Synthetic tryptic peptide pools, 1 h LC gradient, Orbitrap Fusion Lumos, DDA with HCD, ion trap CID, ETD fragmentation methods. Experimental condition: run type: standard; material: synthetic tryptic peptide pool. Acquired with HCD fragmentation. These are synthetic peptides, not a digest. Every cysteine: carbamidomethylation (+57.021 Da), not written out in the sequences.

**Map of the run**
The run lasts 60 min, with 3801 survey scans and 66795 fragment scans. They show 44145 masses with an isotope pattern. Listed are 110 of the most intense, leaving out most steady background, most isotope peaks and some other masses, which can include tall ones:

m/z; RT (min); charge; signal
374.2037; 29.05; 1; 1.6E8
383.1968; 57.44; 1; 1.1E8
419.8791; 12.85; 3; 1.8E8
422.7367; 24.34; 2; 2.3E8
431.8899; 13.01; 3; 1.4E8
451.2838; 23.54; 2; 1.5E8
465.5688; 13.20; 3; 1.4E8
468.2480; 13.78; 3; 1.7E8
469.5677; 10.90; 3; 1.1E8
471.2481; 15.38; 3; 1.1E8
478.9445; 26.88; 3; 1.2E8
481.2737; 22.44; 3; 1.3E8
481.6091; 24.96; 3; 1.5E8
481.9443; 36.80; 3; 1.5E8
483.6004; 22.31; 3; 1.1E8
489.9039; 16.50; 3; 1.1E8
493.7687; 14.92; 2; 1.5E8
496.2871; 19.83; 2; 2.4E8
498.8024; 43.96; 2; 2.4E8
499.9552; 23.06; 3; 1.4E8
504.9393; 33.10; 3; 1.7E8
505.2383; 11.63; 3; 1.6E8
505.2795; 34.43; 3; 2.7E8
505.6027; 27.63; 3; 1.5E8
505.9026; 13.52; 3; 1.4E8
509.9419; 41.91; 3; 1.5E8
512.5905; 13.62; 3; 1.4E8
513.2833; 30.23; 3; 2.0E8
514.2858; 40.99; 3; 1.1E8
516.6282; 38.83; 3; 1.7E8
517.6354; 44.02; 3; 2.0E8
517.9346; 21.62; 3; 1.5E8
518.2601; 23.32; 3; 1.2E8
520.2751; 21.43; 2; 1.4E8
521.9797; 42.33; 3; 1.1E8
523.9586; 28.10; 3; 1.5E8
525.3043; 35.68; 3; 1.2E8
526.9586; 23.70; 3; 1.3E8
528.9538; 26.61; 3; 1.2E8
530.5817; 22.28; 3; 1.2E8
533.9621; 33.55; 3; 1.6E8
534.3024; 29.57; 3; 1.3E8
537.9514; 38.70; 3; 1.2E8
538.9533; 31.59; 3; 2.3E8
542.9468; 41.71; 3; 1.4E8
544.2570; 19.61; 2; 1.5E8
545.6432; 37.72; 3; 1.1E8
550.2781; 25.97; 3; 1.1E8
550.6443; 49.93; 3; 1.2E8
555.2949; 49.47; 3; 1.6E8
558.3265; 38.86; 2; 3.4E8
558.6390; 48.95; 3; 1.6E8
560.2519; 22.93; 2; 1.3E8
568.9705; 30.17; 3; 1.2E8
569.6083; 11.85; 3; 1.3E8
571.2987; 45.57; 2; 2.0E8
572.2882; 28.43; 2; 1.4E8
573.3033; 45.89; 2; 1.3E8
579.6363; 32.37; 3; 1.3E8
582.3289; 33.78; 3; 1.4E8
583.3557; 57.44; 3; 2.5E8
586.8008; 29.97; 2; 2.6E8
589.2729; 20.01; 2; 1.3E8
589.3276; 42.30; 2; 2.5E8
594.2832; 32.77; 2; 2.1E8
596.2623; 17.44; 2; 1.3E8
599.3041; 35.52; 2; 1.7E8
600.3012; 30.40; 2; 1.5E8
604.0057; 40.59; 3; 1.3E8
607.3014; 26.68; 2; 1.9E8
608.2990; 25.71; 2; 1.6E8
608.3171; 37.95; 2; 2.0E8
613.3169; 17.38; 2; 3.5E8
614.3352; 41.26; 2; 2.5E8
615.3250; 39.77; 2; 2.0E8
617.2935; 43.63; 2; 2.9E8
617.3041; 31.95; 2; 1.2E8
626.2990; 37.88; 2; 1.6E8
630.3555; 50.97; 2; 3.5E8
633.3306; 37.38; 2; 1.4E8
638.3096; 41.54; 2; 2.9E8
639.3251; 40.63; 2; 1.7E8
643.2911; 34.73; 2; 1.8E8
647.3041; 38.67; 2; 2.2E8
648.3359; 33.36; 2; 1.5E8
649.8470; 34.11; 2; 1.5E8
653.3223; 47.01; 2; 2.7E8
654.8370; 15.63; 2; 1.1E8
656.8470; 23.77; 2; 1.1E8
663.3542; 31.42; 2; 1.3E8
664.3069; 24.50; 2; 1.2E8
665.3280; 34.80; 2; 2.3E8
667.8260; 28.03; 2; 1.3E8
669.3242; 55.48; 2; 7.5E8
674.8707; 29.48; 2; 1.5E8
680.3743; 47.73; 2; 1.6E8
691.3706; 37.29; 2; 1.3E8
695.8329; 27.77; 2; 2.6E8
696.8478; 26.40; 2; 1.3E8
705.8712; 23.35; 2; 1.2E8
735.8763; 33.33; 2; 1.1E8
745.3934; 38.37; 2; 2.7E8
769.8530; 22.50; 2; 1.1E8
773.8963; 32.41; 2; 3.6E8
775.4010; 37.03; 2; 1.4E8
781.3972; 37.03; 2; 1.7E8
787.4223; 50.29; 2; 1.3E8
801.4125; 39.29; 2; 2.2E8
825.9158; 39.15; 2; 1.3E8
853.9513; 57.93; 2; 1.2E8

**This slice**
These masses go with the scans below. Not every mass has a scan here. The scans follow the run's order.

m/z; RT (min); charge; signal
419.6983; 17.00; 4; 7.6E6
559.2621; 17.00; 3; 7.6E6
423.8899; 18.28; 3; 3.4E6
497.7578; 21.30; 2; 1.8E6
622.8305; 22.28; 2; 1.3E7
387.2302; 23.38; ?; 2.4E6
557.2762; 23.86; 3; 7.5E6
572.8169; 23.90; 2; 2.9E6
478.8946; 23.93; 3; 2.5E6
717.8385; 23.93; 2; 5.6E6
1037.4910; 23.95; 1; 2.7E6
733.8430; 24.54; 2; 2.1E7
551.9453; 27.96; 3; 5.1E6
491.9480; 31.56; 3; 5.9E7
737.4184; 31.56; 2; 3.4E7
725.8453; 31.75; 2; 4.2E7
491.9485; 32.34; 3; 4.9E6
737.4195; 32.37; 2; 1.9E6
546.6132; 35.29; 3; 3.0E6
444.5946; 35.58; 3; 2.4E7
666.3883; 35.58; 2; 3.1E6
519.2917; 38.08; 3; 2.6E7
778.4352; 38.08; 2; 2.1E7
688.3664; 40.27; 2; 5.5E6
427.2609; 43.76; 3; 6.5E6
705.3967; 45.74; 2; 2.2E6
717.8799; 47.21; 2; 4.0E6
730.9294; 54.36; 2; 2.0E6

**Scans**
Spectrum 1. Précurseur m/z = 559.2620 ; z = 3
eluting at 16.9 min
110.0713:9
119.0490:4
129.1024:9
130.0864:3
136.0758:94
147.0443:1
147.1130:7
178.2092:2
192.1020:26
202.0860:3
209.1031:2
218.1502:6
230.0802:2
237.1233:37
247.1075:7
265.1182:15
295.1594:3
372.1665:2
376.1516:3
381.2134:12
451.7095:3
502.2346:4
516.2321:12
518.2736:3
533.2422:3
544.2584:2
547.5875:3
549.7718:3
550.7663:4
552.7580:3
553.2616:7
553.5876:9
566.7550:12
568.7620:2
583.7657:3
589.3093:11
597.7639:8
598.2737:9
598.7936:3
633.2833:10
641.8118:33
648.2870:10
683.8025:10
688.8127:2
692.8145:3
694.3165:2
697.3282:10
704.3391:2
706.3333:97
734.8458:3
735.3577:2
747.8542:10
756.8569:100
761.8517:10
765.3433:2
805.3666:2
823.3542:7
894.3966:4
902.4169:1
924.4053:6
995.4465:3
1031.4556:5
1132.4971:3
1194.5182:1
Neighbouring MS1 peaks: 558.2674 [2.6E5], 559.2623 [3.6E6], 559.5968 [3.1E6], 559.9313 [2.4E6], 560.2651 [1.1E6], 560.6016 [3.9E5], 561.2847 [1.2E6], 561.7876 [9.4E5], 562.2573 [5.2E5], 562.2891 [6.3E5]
Possible peptides:
1) YTESARYTDAHYAK: firm, 99%
Marked peaks: 756.86 = y13(2+), 706.33 = y12(2+), 136.08 = Imm-Y, 237.12 = a2, 641.81 = y11(2+), 265.12 = b2, 381.21 = y3, 589.31 = y5, 697.33 = y12-18(2+), 648.29 = b11(2+), 747.85 = y13-18(2+), 110.07 = Imm-H, 129.10 = y1-18, 553.59 = prec-17(3+), 553.26 = prec-18(3+), 247.11 = b2-18, 147.11 = y1, 218.15 = y2, 130.09 = y1-17, 518.27 = y4, 376.15 = b3-18, 295.16 = y5(2+), 372.17 = internal AHY, 704.34 = y6, 209.10 = internal AH, 765.34 = b13(2+)

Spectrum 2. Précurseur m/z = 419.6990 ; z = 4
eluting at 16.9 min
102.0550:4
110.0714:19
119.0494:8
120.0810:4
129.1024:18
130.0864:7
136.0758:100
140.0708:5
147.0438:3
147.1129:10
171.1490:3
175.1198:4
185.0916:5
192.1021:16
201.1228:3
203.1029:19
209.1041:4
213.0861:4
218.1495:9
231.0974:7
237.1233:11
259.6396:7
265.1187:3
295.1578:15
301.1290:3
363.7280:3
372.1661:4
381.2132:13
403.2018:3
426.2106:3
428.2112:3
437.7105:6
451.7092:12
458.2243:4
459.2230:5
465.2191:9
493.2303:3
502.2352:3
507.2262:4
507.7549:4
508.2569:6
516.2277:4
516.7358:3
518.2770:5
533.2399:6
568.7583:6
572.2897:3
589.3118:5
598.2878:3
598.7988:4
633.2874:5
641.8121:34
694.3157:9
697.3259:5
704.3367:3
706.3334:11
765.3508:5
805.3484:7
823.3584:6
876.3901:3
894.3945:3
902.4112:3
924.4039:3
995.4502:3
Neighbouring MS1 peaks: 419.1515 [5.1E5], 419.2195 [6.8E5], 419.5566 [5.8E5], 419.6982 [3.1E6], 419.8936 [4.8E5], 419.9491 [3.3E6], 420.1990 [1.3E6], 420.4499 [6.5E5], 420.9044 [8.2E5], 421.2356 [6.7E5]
Same neutral mass as scan 1, at another charge and at about the same time. The peaks in common include scan 1's y2, y3, y4, y5, y5(2+), y6, y11(2+) and y12(2+).
Possible peptides:
1) YTESARYTDAHYAK: firm, 99%
Marked peaks: 136.08 = Imm-Y, 641.81 = y11(2+), 110.07 = Imm-H, 203.10 = internal TE-28, 129.10 = y1-18, 295.16 = y5(2+), 381.21 = y3, 237.12 = a2, 706.33 = y12(2+), 147.11 = y1, 218.15 = y2, 259.64 = y4(2+), 231.10 = internal TE, 130.09 = y1-17, 518.28 = y4, 589.31 = y5, 697.33 = y12-18(2+), 209.10 = internal AH, 213.09 = internal TE-18, 102.06 = Imm-E, 372.17 = internal AHY, 265.12 = b2, 428.21 = y11(3+), 704.34 = y6, 201.12 = y2-17, 301.13 = internal HY

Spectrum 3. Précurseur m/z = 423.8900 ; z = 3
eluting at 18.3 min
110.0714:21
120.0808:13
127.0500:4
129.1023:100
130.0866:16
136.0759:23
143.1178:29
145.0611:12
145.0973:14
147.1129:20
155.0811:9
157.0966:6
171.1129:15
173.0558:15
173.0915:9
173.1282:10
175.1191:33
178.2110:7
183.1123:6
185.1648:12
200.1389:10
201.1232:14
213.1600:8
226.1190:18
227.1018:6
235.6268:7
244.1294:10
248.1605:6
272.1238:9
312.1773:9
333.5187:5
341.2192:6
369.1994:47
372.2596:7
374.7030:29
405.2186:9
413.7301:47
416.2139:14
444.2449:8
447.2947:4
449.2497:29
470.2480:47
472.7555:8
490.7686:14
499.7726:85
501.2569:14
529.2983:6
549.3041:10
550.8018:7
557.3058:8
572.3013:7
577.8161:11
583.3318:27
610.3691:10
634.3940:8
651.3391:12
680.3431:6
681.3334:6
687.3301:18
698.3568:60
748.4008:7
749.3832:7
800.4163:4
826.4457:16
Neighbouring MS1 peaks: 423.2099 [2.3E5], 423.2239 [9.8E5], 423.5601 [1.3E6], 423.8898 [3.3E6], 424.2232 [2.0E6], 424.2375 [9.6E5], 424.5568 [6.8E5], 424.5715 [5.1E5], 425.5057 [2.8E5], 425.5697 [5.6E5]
Possible peptides:
1) DGVTAKDLTGHR: firm, 99%
Marked peaks: 129.10 = internal GV-28, 499.77 = y9(2+), 698.36 = y6, 369.20 = y3, 413.73 = y7(2+), 470.25 = y4, 175.12 = y1, 449.25 = y8(2+), 583.33 = y5, 110.07 = Imm-H, 687.33 = b7, 826.45 = y7, 173.06 = b2, 490.77 = y9-18(2+), 201.12 = internal VT, 145.10 = internal TA-28, 416.21 = internal TAKD, 145.06 = a2, 577.82 = y11(2+), 549.30 = y10(2+), 200.14 = internal AK, 173.13 = internal VT-28, 244.13 = a3, 173.09 = internal TA, 155.08 = internal TA-18, 405.22 = y7-17(2+), 272.12 = b3, 312.18 = y2, 572.30 = b6, 235.63 = y4(2+), 681.33 = y6-17, 680.34 = y6-18, 183.11 = internal VT-18, 157.10 = internal GV, 333.52 = y9(3+), 800.42 = b8

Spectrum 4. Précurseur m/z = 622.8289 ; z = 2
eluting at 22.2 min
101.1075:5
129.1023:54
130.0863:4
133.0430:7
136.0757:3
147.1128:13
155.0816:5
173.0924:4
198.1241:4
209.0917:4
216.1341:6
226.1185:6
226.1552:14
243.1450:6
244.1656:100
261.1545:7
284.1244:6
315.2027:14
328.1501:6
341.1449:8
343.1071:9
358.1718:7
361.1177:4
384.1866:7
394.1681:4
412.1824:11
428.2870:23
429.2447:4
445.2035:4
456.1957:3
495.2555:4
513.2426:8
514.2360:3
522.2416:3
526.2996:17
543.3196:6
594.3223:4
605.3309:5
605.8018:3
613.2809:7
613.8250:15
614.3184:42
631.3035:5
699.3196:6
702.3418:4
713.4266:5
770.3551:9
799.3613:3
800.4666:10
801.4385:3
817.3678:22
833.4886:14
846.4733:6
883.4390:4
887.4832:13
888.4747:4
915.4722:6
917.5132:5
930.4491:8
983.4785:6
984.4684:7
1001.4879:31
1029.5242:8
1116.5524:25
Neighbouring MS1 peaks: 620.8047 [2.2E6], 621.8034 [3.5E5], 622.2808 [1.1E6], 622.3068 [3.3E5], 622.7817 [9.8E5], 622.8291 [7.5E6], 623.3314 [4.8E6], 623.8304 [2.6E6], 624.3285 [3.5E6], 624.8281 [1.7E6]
Possible peptides:
1) KNDSSVADLAPK: firm, 99%
Marked peaks: 244.17 = y2, 129.10 = y1-18, 614.32 = prec-17(2+), 1001.49 = b10, 1116.55 = y11, 428.29 = y4, 817.37 = b8, 613.83 = prec-18(2+), 315.20 = y3, 226.16 = y2-18, 887.48 = y9, 147.11 = y1, 341.14 = b3-17, 930.45 = b9, 358.17 = b3, 984.47 = b10-17, 226.12 = b2-17, 983.48 = b10-18, 243.15 = b2, 631.30 = b6, 101.11 = a1, 702.34 = b7, 888.47 = y9 13C, 445.20 = b4, 130.09 = y1-17, 799.36 = b8-18

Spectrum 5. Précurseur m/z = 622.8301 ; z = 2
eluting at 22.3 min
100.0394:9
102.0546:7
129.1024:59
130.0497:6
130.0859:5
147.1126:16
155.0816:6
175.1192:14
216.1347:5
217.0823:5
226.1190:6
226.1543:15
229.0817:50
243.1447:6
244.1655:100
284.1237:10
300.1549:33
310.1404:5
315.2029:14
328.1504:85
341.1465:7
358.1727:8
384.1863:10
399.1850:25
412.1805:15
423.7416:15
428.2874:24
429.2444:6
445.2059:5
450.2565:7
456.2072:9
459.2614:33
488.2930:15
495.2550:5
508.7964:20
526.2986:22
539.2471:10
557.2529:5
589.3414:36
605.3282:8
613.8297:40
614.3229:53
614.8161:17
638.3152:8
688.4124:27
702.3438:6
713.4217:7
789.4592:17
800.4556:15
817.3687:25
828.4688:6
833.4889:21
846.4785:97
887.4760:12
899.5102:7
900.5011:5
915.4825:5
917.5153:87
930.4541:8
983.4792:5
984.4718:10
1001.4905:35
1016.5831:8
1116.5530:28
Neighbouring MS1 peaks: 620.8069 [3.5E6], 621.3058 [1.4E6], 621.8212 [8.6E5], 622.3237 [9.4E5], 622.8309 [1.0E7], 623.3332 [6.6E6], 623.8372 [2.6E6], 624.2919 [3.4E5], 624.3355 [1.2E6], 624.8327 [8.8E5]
The same precursor as scan 4 and at about the same time. The peaks in common include scan 4's b9, b10, y1, y2, y3, y4, y9 and y11.
Possible peptides:
1) KNDSSVADLAPK: firm, 99%
Marked peaks: 244.17 = y2, 129.10 = y1-18, 1001.49 = b10, 300.15 = internal ADL, 1116.55 = y11, 817.37 = b8, 428.29 = y4, 147.11 = y1, 226.15 = y2-18, 800.46 = y8, 315.20 = y3, 887.48 = y9, 984.47 = b10-17, 358.17 = b3, 930.45 = b9, 341.15 = b3-17, 713.42 = y7, 226.12 = b2-17, 243.14 = b2, 702.34 = b7, 130.09 = y1-17, 445.21 = b4, 983.48 = b10-18

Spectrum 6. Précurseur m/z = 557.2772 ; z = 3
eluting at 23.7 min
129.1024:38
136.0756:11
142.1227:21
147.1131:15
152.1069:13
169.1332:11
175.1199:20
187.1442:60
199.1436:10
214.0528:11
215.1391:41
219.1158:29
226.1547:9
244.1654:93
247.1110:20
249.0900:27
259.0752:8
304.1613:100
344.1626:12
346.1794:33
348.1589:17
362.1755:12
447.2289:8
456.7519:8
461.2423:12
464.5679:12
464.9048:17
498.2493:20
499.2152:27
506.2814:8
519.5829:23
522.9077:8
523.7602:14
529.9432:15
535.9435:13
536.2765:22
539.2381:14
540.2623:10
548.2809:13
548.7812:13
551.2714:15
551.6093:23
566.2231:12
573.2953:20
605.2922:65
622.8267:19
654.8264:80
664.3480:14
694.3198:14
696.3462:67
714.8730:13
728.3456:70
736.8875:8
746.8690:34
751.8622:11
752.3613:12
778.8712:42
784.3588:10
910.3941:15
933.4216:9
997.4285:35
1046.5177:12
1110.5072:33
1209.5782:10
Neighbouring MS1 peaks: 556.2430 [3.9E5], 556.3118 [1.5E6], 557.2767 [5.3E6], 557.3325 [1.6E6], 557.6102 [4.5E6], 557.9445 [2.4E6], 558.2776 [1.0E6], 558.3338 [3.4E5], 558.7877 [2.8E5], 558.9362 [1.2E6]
Possible peptides:
1) LTM(+15.99)VVLSSEKM(+15.99)DER: firm, 99%
Marked peaks: 304.16 = y2, 654.83 = y11(2+), 728.35 = y12(2+), 696.35 = y12-64(2+), 605.29 = y10(2+), 187.14 = a2, 778.87 = y13(2+), 215.14 = b2, 997.43 = y8, 746.87 = y13-64(2+), 1110.51 = y9, 346.18 = internal M(+15.99)VV, 219.12 = internal M(+15.99)V-28, 499.22 = y8(2+), 249.09 = internal TM(+15.99), 519.58 = y13(3+), 551.61 = prec-18(3+) 13C, 536.28 = prec-64(3+) 13C, 573.30 = y10-64(2+), 247.11 = internal M(+15.99)V, 175.12 = y1, 622.83 = y11-64(2+), 348.16 = internal TM(+15.99)V, 551.27 = prec-18(3+), 910.39 = y7, 694.32 = y5, 535.94 = prec-64(3+), 344.16 = b3-18, 1046.52 = y9-64, 362.18 = b3, 566.22 = y4, 461.24 = b4, 199.14 = internal VV, 1209.58 = y10, 933.42 = y8-64, 447.23 = internal TM(+15.99)VV

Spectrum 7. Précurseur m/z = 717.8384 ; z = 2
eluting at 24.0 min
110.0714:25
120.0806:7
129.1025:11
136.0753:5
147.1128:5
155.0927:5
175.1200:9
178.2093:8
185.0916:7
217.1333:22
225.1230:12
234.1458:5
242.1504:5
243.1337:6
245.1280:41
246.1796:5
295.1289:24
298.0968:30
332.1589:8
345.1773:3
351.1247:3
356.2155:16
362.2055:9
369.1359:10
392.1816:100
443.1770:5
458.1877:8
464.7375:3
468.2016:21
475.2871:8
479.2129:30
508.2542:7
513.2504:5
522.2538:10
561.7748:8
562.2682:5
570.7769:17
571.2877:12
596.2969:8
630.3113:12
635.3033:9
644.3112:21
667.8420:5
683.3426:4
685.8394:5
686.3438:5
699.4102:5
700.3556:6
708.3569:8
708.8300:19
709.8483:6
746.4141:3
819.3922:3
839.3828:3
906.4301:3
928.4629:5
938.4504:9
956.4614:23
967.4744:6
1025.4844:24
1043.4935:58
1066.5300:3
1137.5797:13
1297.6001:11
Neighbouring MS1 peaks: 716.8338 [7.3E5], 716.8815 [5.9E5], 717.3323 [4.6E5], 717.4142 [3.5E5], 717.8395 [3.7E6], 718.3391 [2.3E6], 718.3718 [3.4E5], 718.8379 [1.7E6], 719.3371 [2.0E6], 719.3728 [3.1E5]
Possible peptides:
1) HCAVKSSSVSPFE: firm, 99%
Marked peaks: 392.18 = y3, 1043.49 = b10, 245.13 = internal PF, 479.21 = y4, 298.10 = b2, 110.07 = Imm-H, 295.13 = y2, 1025.48 = b10-18, 956.46 = b9, 217.13 = internal PF-28, 468.20 = b4, 644.31 = b12(2+), 708.83 = prec-18(2+), 570.78 = b11(2+), 1137.58 = y11, 571.29 = b11(2+) 13C, 1297.60 = y12, 522.25 = b10(2+), 369.14 = b3, 938.45 = b9-18, 635.30 = b12-18(2+), 332.16 = internal SPF, 596.30 = b5, 561.77 = b11-18(2+), 185.09 = internal SP, 120.08 = Imm-F, 967.47 = y9, 513.25 = b10-18(2+), 562.27 = b11-17(2+), 928.46 = a9, 839.38 = y8, 351.12 = b3-18

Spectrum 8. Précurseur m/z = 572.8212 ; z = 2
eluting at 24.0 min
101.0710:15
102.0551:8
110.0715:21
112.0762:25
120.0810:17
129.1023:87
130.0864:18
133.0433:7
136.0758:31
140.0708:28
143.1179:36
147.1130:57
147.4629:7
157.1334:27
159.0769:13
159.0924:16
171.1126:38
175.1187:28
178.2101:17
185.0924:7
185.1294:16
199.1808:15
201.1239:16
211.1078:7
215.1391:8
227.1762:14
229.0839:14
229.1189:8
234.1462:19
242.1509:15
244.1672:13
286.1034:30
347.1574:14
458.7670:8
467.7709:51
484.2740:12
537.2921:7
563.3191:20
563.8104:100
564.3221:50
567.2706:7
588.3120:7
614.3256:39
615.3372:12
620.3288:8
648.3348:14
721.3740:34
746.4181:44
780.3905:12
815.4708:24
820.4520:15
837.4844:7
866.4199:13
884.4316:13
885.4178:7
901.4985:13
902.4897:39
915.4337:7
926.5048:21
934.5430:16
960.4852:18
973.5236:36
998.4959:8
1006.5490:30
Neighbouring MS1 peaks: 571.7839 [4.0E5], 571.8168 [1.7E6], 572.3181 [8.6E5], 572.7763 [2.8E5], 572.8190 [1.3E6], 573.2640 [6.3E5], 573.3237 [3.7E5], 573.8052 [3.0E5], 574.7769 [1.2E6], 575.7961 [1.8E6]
Possible peptides: unassigned

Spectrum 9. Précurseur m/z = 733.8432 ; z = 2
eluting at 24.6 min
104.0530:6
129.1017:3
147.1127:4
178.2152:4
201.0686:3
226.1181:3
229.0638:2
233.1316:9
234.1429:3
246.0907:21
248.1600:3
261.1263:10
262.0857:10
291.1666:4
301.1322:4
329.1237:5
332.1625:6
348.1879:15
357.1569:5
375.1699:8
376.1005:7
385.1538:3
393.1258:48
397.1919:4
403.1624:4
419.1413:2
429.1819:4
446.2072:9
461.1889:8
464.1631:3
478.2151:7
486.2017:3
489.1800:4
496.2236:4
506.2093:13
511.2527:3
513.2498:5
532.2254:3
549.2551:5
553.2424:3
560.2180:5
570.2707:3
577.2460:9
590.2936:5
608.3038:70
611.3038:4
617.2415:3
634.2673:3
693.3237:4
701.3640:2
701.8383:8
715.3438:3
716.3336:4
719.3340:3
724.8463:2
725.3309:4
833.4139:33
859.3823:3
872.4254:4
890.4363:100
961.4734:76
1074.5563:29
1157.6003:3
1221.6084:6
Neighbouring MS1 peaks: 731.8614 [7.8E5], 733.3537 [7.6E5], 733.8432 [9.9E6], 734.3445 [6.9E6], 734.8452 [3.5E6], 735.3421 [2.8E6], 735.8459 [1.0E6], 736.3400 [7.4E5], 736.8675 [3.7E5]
Possible peptides:
1) MNM(+15.99)LAGPQPYGGSK: firm, 99%
Marked peaks: 890.44 = y9, 961.47 = y10, 608.30 = y6, 393.13 = b3, 833.41 = y8, 1074.56 = y11, 246.09 = b2, 348.19 = y4, 506.21 = b4, 262.09 = internal NM(+15.99), 261.13 = internal M(+15.99)L, 233.13 = internal M(+15.99)L-28, 577.25 = b5, 446.21 = internal NM(+15.99)LA, 375.17 = internal NM(+15.99)L, 701.84 = prec-64(2+), 478.22 = a4, 376.10 = b3-17, 332.16 = internal M(+15.99)LA, 104.05 = Imm-M, 560.22 = b5-17, 590.29 = y6-18, 549.26 = a5, 329.12 = b3-64, 513.25 = b5-64, 147.11 = y1, 611.30 = y12(2+), 291.17 = y3, 489.18 = b4-17, 725.33 = prec-17(2+), 872.43 = y9-18, 617.24 = b6-17, 511.25 = y5, 234.14 = y2, 1157.60 = y12-64, 129.10 = y1-18, 570.27 = b6-64, 719.33 = y7-17, 859.38 = b8, 634.27 = b6, 226.12 = internal PQ, 229.06 = b2-17

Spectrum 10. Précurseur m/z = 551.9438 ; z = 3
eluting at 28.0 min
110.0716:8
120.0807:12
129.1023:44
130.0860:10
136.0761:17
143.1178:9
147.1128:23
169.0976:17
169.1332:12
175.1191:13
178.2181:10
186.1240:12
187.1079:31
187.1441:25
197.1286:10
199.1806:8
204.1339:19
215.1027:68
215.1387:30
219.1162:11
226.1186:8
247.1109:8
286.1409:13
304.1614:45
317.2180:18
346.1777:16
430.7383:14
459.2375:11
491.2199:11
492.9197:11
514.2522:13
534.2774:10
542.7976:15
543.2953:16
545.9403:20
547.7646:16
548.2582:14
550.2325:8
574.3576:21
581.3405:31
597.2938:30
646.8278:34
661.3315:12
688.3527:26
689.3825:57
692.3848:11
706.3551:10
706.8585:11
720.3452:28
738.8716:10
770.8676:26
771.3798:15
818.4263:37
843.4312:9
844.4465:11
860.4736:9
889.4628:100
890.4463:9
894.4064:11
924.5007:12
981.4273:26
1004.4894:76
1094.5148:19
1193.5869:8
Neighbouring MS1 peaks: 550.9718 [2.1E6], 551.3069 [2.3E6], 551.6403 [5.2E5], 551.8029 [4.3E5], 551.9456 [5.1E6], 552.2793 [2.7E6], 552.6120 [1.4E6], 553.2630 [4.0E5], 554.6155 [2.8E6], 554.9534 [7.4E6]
Against scan 6, the neutral mass is about 16.00 Da lighter. The peaks in common include that scan's b2, y1 and y2. Moved by the same mass, divided by the ion's charge: that scan's y4 to 550.23, y7 to 894.41, y8 to 981.43, y8(2+) to 491.22, y9 to 1094.51.
Possible peptides:
1) LTM(+15.99)VVLSSEKMDER: firm, 99%
Marked peaks: 304.16 = y2, 646.83 = y11(2+), 597.29 = y10(2+), 215.14 = b2, 720.35 = y12(2+), 981.43 = y8, 770.87 = y13(2+), 688.35 = y12-64(2+), 187.14 = a2, 545.94 = prec-18(3+), 1094.51 = y9, 346.18 = internal M(+15.99)VV, 547.76 = y9(2+), 771.38 = y13(2+) 13C, 548.26 = y9(2+) 13C, 175.12 = y1, 514.25 = y13(3+), 894.41 = y7, 491.22 = y8(2+), 738.87 = y13-64(2+), 197.13 = b2-18, 1193.59 = y10, 550.23 = y4

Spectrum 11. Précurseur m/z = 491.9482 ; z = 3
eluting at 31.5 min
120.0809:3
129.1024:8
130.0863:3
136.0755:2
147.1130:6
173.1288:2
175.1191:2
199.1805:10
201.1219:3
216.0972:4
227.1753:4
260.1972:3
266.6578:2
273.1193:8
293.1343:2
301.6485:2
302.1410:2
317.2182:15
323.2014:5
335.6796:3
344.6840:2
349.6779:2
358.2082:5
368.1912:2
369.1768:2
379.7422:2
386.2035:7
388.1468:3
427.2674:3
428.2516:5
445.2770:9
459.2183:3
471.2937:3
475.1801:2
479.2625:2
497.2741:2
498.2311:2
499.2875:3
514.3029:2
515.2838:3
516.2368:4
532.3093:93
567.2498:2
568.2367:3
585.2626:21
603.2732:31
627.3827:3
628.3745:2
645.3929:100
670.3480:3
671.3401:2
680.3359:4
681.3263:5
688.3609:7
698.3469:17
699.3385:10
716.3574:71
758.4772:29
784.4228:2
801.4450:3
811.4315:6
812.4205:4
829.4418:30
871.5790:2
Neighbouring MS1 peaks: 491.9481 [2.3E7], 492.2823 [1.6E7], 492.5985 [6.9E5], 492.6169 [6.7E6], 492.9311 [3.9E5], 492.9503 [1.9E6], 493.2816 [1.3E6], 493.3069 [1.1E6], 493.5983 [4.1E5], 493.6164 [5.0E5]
Possible peptides:
1) KSNEGSLLISQGLK: firm, 99%
Marked peaks: 645.39 = y6, 532.31 = y5, 716.36 = b7, 603.27 = b6, 829.44 = b8, 758.48 = y7, 585.26 = b6-18, 698.35 = b7-18, 317.22 = y3, 199.18 = internal LL-28, 699.34 = b7-18 13C, 445.28 = y4, 129.10 = y1-18, 273.12 = internal SQG, 386.20 = internal ISQG, 688.36 = a7, 147.11 = y1, 811.43 = b8-18, 428.25 = y4-17, 323.20 = y6(2+), 812.42 = b8-17, 227.18 = internal LL, 516.24 = b5, 216.10 = internal SQ, 801.45 = a8, 627.38 = y6-18, 459.22 = b4, 130.09 = y1-17, 427.27 = y4-18, 260.20 = y2, 201.12 = internal SL, 388.15 = internal SNEG, 515.28 = b10(2+), 379.74 = y7(2+), 349.68 = b7-18(2+), 293.13 = b6-18(2+), 173.13 = internal SL-28, 302.14 = b6(2+), 514.30 = y5-18, 266.66 = y5(2+), 498.23 = b5-18

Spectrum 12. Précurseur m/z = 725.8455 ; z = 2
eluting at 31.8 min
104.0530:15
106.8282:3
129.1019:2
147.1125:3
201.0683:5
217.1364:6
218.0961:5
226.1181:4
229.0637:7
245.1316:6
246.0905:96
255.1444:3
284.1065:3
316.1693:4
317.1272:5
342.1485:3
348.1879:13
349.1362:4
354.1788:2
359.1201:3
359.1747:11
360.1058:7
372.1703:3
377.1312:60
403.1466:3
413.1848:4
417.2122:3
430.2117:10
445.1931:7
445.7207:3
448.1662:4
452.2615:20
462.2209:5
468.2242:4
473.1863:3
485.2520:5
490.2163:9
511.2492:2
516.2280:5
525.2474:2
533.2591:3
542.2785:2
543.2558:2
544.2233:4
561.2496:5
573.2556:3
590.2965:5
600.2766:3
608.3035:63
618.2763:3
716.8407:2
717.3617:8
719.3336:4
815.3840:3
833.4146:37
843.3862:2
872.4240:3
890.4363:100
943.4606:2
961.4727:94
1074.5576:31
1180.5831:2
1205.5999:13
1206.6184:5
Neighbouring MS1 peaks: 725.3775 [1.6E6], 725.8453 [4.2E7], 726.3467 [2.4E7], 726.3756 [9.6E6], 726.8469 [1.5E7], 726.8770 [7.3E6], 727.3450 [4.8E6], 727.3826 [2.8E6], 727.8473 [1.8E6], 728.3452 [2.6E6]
Against scan 9, this peptide measures about 16.00 Da lighter. The peaks in common include that scan's y1, y4, y5, y6, y8, y9, y10 and y11. Moved by the same mass: that scan's b3 to 377.13, b4 to 490.22, b5 to 561.25, b6 to 618.28, b8 to 843.39.
Possible peptides:
1) MNMLAGPQPYGGSK: firm, 99%
Marked peaks: 890.44 = y9, 246.09 = b2, 961.47 = y10, 608.30 = y6, 377.13 = b3, 833.41 = y8, 1074.56 = y11, 104.05 = Imm-M, 348.19 = y4, 1205.60 = y12, 359.17 = internal NML, 430.21 = internal NMLA, 490.22 = b4, 229.06 = b2-17, 360.11 = b3-17, 217.14 = internal ML-28, 245.13 = internal ML, 462.22 = a4, 218.10 = a2, 590.30 = y6-18, 1206.62 = y12 13C, 561.25 = b5, 719.33 = y7-17, 316.17 = internal MLA, 349.14 = a3, 226.12 = internal PQ, 544.22 = b5-17, 473.19 = b4-17, 872.42 = y9-18, 618.28 = b6, 533.26 = a5, 417.21 = y8(2+), 445.72 = y9(2+), 359.12 = b3-18, 147.11 = y1, 815.38 = a8, 600.28 = internal PQPYGG, 354.18 = internal AGPQ, 543.26 = internal PQPYG, 511.25 = y5, 129.10 = y1-18, 943.46 = y10-18, 716.84 = prec-18(2+), 843.39 = b8

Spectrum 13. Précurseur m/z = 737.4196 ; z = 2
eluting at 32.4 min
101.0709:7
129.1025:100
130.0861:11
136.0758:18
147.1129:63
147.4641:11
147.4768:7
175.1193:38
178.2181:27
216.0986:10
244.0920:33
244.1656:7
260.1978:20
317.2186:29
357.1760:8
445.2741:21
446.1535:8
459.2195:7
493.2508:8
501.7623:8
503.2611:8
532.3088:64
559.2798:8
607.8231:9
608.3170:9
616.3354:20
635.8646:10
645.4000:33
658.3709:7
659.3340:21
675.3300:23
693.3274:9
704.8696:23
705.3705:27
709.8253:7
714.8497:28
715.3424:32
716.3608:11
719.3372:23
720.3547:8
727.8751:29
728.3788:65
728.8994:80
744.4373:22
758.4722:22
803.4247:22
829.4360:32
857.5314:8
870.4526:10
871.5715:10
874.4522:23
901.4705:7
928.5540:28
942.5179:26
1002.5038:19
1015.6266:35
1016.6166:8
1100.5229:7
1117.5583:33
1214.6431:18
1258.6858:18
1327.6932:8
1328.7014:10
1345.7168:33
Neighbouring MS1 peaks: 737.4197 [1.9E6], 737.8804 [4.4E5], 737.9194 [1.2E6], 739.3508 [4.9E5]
Same neutral mass as scan 11, at another charge. Recurring here: that scan's b8, y1, y2, y3, y4, y5, y6 and y7.
Possible peptides:
1) KSNEGSLLISQGLK: firm, 99%
Marked peaks: 129.10 = y1-18, 728.90 = prec-17(2+), 532.31 = y5, 147.11 = y1, 1015.63 = y10, 1345.72 = y13, 244.09 = internal NE, 645.40 = y6, 829.44 = b8, 317.22 = y3, 942.52 = b9, 758.47 = y7, 445.27 = y4, 260.20 = y2, 1214.64 = b12, 1258.69 = y12, 716.36 = b7, 130.09 = y1-17, 216.10 = internal SQ, 1328.70 = y13-17, 871.57 = y8, 607.82 = b12(2+), 608.32 = b12(2+) 13C, 1327.69 = b13, 1016.62 = y10 13C, 101.07 = Imm-Q, 459.22 = b4

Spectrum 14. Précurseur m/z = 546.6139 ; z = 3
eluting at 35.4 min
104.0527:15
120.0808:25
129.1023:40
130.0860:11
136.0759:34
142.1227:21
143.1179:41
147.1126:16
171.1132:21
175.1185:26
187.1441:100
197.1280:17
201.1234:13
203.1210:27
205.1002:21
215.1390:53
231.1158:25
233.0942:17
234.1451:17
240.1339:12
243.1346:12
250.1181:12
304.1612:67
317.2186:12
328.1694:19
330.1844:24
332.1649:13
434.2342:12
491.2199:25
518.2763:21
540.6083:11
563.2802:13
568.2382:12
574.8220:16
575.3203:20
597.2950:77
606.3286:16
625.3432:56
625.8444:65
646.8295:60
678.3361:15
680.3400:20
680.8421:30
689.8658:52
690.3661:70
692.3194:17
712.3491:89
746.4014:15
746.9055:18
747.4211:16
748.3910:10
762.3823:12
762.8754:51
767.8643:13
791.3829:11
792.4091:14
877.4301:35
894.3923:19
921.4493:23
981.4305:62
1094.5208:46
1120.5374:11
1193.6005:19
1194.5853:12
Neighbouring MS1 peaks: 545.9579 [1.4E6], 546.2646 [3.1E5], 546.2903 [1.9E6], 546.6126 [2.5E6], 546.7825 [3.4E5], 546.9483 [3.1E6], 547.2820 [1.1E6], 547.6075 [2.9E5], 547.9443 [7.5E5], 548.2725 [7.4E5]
Relative to scan 10, this peptide measures about 15.99 Da lighter. Recurring here: that scan's y1, y2, y7, y8, y8(2+), y9, y10(2+) and y11(2+). Shifted by that mass, divided by the ion's charge: that scan's y12(2+) to 712.35, y13(2+) to 762.88.
Possible peptides:
1) LTMVVLSSEKMDER: firm, 99%
Marked peaks: 187.14 = a2, 712.35 = y12(2+), 597.30 = y10(2+), 304.16 = y2, 981.43 = y8, 646.83 = y11(2+), 215.14 = b2, 762.88 = y13(2+), 1094.52 = y9, 203.12 = internal MV-28, 175.12 = y1, 491.22 = y8(2+), 231.12 = internal MV, 330.18 = internal MVV, 205.10 = internal TM-28, 328.17 = b3-18, 894.39 = y7, 197.13 = b2-18, 233.09 = internal TM, 104.05 = Imm-M, 332.16 = internal TMV, 201.12 = internal LS, 540.61 = prec-18(3+)

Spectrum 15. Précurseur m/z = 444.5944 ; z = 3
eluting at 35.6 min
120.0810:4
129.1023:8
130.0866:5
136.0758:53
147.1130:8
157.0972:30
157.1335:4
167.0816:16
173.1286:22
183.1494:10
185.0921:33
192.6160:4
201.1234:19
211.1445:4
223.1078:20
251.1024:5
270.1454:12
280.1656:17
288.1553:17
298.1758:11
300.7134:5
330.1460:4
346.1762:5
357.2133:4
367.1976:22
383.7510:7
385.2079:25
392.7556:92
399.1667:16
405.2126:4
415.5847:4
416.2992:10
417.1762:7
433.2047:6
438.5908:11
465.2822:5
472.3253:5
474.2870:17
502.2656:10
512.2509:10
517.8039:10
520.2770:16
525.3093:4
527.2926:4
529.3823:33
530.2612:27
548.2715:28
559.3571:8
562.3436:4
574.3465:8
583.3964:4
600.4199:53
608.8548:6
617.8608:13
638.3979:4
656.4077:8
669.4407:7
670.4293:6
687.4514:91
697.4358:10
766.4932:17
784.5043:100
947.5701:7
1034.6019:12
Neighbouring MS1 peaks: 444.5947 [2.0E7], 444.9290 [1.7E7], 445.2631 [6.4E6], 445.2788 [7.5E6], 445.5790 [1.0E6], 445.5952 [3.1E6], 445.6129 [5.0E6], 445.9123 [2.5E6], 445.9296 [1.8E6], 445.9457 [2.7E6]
Possible peptides:
1) PSLSYPSALRLK: firm, 99%
Marked peaks: 784.50 = y7, 392.76 = y7(2+), 687.45 = y6, 136.08 = Imm-Y, 600.42 = y5, 529.38 = y4, 185.09 = b2, 157.10 = a2, 548.27 = b5, 530.26 = b5-18, 385.21 = b4, 367.20 = b4-18, 173.13 = internal SL-28, 223.11 = internal SY-28, 201.12 = internal SL, 288.16 = internal SLS, 766.49 = y7-18, 474.29 = y8(2+), 280.17 = b3-18, 520.28 = a5, 167.08 = b2-18, 617.86 = y11(2+), 1034.60 = y9, 270.15 = internal SLS-18, 298.18 = b3, 438.59 = prec-18(3+), 416.30 = y3, 517.80 = y9(2+), 147.11 = y1, 574.35 = y10(2+), 129.10 = y1-18, 383.75 = y7-18(2+), 947.57 = y8, 669.44 = y6-18, 670.43 = y6-17, 608.85 = y11-18(2+), 465.28 = y8-18(2+), 251.10 = internal SY, 300.71 = y5(2+), 130.09 = y1-17, 638.40 = internal PSALRL, 525.31 = internal PSALR, 357.21 = a4, 583.40 = y5-17

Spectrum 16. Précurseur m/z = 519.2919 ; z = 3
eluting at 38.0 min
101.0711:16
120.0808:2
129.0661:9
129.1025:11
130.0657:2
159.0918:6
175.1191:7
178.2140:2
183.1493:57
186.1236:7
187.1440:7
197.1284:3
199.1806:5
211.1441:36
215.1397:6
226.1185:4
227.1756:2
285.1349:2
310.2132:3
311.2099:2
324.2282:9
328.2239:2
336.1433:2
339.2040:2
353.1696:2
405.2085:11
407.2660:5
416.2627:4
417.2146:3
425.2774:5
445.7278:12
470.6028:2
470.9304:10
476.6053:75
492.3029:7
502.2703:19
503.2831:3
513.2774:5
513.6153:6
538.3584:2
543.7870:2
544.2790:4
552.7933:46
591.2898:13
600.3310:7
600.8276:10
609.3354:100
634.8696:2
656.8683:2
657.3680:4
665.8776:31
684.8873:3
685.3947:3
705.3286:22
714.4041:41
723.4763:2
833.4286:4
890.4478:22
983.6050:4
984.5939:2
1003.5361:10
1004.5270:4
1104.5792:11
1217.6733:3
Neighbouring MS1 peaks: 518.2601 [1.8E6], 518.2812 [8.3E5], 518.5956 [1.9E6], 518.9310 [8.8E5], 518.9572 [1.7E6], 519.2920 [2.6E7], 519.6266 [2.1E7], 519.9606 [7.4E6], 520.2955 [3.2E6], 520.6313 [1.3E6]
Possible peptides:
1) GAPIITLGKNWTER: firm, 99%
Marked peaks: 609.34 = y10(2+), 476.61 = y12(3+), 183.15 = internal PI-28, 552.79 = y9(2+), 714.40 = y12(2+), 211.14 = internal PI, 665.88 = y11(2+), 890.45 = y7, 705.33 = y5, 502.27 = y8(2+), 101.07 = a2, 591.29 = y4, 445.73 = y7(2+), 1104.58 = y9, 405.21 = y3, 600.83 = y10-17(2+), 1003.54 = y8, 324.23 = internal PII, 129.07 = b2, 175.12 = y1, 186.12 = internal GK, 187.14 = internal IT-28, 600.33 = y10-18(2+), 215.14 = internal IT, 159.09 = Imm-W, 513.62 = prec-17(3+), 425.28 = internal PIIT, 199.18 = internal II-28, 544.28 = y9-17(2+), 657.37 = y11-17(2+), 1004.53 = y8 13C, 226.12 = b3, 833.43 = y6, 1217.67 = y10, 197.13 = internal IT-18, 417.21 = y6(2+), 310.21 = internal IIT-18, 339.20 = b4, 543.79 = y9-18(2+), 311.21 = a4, 227.18 = internal II, 328.22 = internal IIT, 353.17 = y5(2+), 538.36 = internal PIITL, 656.87 = y11-18(2+)

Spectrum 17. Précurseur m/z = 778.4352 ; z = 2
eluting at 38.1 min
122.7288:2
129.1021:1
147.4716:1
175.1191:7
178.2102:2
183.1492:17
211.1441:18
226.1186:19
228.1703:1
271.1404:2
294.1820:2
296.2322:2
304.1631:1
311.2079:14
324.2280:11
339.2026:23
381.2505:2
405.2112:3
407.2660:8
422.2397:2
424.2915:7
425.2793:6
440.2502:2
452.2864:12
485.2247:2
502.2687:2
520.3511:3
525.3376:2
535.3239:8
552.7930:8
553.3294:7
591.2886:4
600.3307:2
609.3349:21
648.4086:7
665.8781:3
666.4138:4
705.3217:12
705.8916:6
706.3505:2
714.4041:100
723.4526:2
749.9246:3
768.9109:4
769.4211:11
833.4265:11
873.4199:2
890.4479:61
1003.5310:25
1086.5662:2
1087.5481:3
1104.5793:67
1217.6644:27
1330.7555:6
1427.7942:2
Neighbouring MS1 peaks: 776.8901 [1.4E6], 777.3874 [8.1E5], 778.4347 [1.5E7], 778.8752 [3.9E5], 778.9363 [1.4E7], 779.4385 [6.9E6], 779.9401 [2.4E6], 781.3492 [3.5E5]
Same neutral mass as scan 16, in a different charge state and at about the same time. The peaks in common include scan 16's y8, y8(2+), y9, y9(2+), y10, y10(2+), y11(2+) and y12(2+).
Possible peptides:
1) GAPIITLGKNWTER: firm, 99%
Marked peaks: 714.40 = y12(2+), 1104.58 = y9, 890.45 = y7, 1217.66 = y10, 1003.53 = y8, 339.20 = b4, 609.33 = y10(2+), 226.12 = b3, 211.14 = internal PI, 183.15 = internal PI-28, 311.21 = a4, 452.29 = b5, 324.23 = internal PII, 769.42 = prec-18(2+), 833.43 = y6, 552.79 = y9(2+), 535.32 = b6-18, 424.29 = a5, 553.33 = b6, 175.12 = y1, 648.41 = b7-18, 425.28 = internal PIIT, 705.89 = y12-17(2+), 1330.76 = y11, 591.29 = y4, 666.41 = b7, 405.21 = y3, 1087.55 = y9-17, 749.92 = y13(2+), 665.88 = y11(2+), 502.27 = y8(2+), 873.42 = y7-17, 1427.79 = y12, 600.33 = y10-18(2+), 525.34 = a6, 1086.57 = y9-18, 304.16 = y2

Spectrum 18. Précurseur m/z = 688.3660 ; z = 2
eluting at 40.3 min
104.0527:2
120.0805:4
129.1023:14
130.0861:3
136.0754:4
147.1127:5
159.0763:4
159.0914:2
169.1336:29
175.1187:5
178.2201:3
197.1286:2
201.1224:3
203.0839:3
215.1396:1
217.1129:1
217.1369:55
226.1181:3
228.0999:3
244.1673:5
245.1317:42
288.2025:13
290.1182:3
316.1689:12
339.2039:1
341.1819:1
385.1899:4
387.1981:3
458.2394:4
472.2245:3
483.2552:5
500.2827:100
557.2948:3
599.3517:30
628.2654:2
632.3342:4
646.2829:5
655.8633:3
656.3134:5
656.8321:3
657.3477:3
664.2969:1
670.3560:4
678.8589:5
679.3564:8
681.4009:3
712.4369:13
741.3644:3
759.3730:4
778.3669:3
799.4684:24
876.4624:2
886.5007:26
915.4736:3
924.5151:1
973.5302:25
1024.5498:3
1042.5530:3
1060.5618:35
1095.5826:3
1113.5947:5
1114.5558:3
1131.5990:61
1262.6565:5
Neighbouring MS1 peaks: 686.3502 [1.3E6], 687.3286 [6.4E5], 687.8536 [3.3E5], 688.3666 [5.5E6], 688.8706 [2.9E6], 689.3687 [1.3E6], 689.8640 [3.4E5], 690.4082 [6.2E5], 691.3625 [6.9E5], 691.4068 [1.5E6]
Possible peptides:
1) LMASSSSLVPDRL: firm, 99%
Marked peaks: 500.28 = y4, 1131.60 = y11, 217.14 = a2, 245.13 = b2, 1060.56 = y10, 599.35 = y5, 169.13 = internal VP-28, 886.50 = y8, 799.47 = y7, 712.44 = y6, 288.20 = y2, 316.17 = b3, 679.36 = prec-18(2+), 1113.59 = y11-18, 483.26 = y4-17, 646.28 = b7-18, 159.08 = internal AS, 385.19 = b4-18, 759.37 = b8-18, 472.22 = b5-18, 201.12 = internal SL, 557.29 = y11-18(2+), 290.12 = internal MAS, 1042.55 = y10-18, 203.08 = internal MA, 104.05 = Imm-M, 197.13 = internal VP, 664.30 = b7

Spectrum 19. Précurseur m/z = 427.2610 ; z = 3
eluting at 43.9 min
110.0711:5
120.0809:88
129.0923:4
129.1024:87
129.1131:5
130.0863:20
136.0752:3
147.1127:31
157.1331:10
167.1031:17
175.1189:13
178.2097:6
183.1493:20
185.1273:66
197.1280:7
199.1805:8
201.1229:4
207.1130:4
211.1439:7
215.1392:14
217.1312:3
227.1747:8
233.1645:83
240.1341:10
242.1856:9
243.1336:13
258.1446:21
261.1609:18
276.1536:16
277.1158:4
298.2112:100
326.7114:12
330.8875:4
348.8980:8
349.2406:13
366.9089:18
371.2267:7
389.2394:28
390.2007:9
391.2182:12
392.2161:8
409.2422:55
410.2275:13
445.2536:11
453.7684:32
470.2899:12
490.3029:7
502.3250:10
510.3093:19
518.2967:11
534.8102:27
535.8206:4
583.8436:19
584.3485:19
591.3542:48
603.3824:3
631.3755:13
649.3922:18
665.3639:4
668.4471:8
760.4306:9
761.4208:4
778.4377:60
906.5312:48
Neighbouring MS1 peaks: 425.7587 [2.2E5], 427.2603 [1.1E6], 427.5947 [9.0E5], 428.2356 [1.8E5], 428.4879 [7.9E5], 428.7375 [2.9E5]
Possible peptides: not identified

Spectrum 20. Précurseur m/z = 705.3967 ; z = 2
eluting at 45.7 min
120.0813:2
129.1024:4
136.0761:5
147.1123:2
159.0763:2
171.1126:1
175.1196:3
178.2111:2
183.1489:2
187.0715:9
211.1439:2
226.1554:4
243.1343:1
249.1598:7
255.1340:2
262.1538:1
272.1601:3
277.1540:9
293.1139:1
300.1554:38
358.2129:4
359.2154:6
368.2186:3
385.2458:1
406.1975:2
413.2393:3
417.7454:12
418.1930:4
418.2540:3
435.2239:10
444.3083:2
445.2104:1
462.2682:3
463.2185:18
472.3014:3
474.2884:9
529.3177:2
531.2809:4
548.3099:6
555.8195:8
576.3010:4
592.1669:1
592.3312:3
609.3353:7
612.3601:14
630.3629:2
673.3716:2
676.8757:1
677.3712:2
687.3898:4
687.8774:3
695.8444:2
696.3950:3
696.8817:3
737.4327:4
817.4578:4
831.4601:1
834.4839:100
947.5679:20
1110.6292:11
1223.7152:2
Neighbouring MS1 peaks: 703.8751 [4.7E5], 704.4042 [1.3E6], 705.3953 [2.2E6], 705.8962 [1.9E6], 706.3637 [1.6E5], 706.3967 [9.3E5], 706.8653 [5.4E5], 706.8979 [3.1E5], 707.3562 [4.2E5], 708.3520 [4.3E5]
Possible peptides:
1) GELYLPKFSISR: firm, 99%
Marked peaks: 834.48 = y7, 300.16 = b3, 947.57 = y8, 463.22 = b4, 612.36 = y10(2+), 417.75 = y7(2+), 1110.63 = y9, 435.22 = a4, 474.29 = y8(2+), 187.07 = b2, 277.15 = internal LY, 555.82 = y9(2+), 609.34 = y5, 249.16 = internal LY-28, 548.31 = a5, 136.08 = Imm-Y, 737.43 = y6, 576.30 = b5, 226.16 = internal PK, 358.21 = y3-17, 817.46 = y7-17, 272.16 = a3, 418.25 = y7(2+) 13C, 175.12 = y1, 696.88 = prec-17(2+), 462.27 = y4, 696.40 = prec-18(2+), 120.08 = Imm-F, 211.14 = internal LP, 406.20 = internal ELY, 159.08 = a2, 1223.72 = y10, 183.15 = internal LP-28, 677.37 = y11(2+) 13C, 445.21 = b4-18, 243.13 = internal EL, 676.88 = y11(2+), 262.15 = y2

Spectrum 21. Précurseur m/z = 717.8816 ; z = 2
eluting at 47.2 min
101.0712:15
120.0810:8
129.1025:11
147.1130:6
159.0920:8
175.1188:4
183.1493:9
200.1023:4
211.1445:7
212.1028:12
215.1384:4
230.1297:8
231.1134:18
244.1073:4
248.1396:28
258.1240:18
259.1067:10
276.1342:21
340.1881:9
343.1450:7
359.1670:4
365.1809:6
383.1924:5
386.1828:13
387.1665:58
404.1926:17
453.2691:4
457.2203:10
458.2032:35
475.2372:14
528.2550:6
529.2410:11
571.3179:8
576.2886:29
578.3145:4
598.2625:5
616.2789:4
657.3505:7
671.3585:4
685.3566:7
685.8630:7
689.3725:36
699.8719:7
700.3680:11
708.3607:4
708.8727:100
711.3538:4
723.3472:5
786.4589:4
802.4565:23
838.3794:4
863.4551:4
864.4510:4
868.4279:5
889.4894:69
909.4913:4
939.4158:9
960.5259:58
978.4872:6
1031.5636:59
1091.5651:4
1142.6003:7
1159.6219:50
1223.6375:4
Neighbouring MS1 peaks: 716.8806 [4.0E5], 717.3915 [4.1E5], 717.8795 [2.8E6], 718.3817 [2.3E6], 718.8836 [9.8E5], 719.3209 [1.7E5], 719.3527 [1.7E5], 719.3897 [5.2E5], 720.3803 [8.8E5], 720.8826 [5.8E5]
Possible peptides:
1) QFQAASLLTRGWG: firm, 99%
Marked peaks: 708.87 = prec-18(2+), 889.49 = y8, 1031.56 = y10, 387.17 = b3-17, 1159.62 = y11, 689.37 = y6, 458.20 = b4-17, 576.29 = y5, 248.14 = a2, 802.46 = y7, 276.13 = b2, 258.12 = b2-18, 404.19 = b3, 101.07 = a1, 386.18 = b3-18, 529.24 = b5-17, 259.11 = b2-17, 457.22 = b4-18, 120.08 = Imm-F, 159.09 = Imm-W, 1142.60 = y11-17, 528.26 = b5-18, 671.36 = y6-18, 244.11 = y2-18, 616.28 = b6-17, 200.10 = internal QA, 578.31 = b11-18(2+), 215.14 = internal LT

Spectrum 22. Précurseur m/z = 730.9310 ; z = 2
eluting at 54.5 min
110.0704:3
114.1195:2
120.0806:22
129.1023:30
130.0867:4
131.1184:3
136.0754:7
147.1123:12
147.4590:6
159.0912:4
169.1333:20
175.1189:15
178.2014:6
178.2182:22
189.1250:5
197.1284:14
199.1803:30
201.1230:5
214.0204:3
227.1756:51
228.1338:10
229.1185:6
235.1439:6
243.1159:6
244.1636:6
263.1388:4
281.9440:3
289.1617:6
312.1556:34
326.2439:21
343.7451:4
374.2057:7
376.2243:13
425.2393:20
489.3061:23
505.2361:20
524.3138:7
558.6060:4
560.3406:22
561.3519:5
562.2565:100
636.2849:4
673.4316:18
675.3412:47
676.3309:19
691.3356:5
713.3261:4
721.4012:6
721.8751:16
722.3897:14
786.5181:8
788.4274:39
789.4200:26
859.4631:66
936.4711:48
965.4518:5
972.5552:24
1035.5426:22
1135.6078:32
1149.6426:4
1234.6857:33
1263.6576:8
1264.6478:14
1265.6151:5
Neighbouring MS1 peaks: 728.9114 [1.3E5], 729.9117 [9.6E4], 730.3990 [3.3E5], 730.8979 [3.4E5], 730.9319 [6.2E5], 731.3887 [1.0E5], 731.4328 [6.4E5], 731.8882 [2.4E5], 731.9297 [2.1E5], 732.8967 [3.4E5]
Possible peptides:
1) LIVYLALLGSENR: firm, 99%
Marked peaks: 562.26 = y5, 859.46 = y8, 227.18 = b2, 675.34 = y6, 788.43 = y7, 1234.69 = y11, 1135.61 = y10, 199.18 = a2, 789.42 = y7 13C, 972.56 = y9, 489.31 = b4, 326.24 = b3, 505.24 = y4, 673.43 = b6, 175.12 = y1, 376.22 = internal IVY, 786.52 = b7, 136.08 = Imm-Y, 289.16 = y2, 235.14 = internal VY-28, 263.14 = internal VY

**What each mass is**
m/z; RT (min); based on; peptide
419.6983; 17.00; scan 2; YTESARYTDAHYAK
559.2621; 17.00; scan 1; YTESARYTDAHYAK
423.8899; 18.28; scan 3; DGVTAKDLTGHR
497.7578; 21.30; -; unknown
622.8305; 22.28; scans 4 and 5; KNDSSVADLAPK
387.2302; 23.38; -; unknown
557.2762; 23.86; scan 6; LTM(+15.99)VVLSSEKM(+15.99)DER
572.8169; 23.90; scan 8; unknown
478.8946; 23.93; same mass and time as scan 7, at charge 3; HCAVKSSSVSPFE
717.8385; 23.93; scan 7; HCAVKSSSVSPFE
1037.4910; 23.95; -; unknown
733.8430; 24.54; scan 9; MNM(+15.99)LAGPQPYGGSK
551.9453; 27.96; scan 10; LTM(+15.99)VVLSSEKMDER
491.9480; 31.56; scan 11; KSNEGSLLISQGLK
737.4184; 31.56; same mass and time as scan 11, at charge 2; KSNEGSLLISQGLK
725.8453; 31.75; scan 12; MNMLAGPQPYGGSK
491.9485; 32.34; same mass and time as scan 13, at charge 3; KSNEGSLLISQGLK
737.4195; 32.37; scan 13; KSNEGSLLISQGLK
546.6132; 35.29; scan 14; LTMVVLSSEKMDER
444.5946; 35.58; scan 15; PSLSYPSALRLK
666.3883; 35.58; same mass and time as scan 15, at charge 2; PSLSYPSALRLK
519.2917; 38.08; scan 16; GAPIITLGKNWTER
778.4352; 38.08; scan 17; GAPIITLGKNWTER
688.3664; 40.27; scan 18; LMASSSSLVPDRL
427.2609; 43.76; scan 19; unknown
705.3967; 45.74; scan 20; GELYLPKFSISR
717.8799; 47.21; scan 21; QFQAASLLTRGWG
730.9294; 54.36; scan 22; LIVYLALLGSENR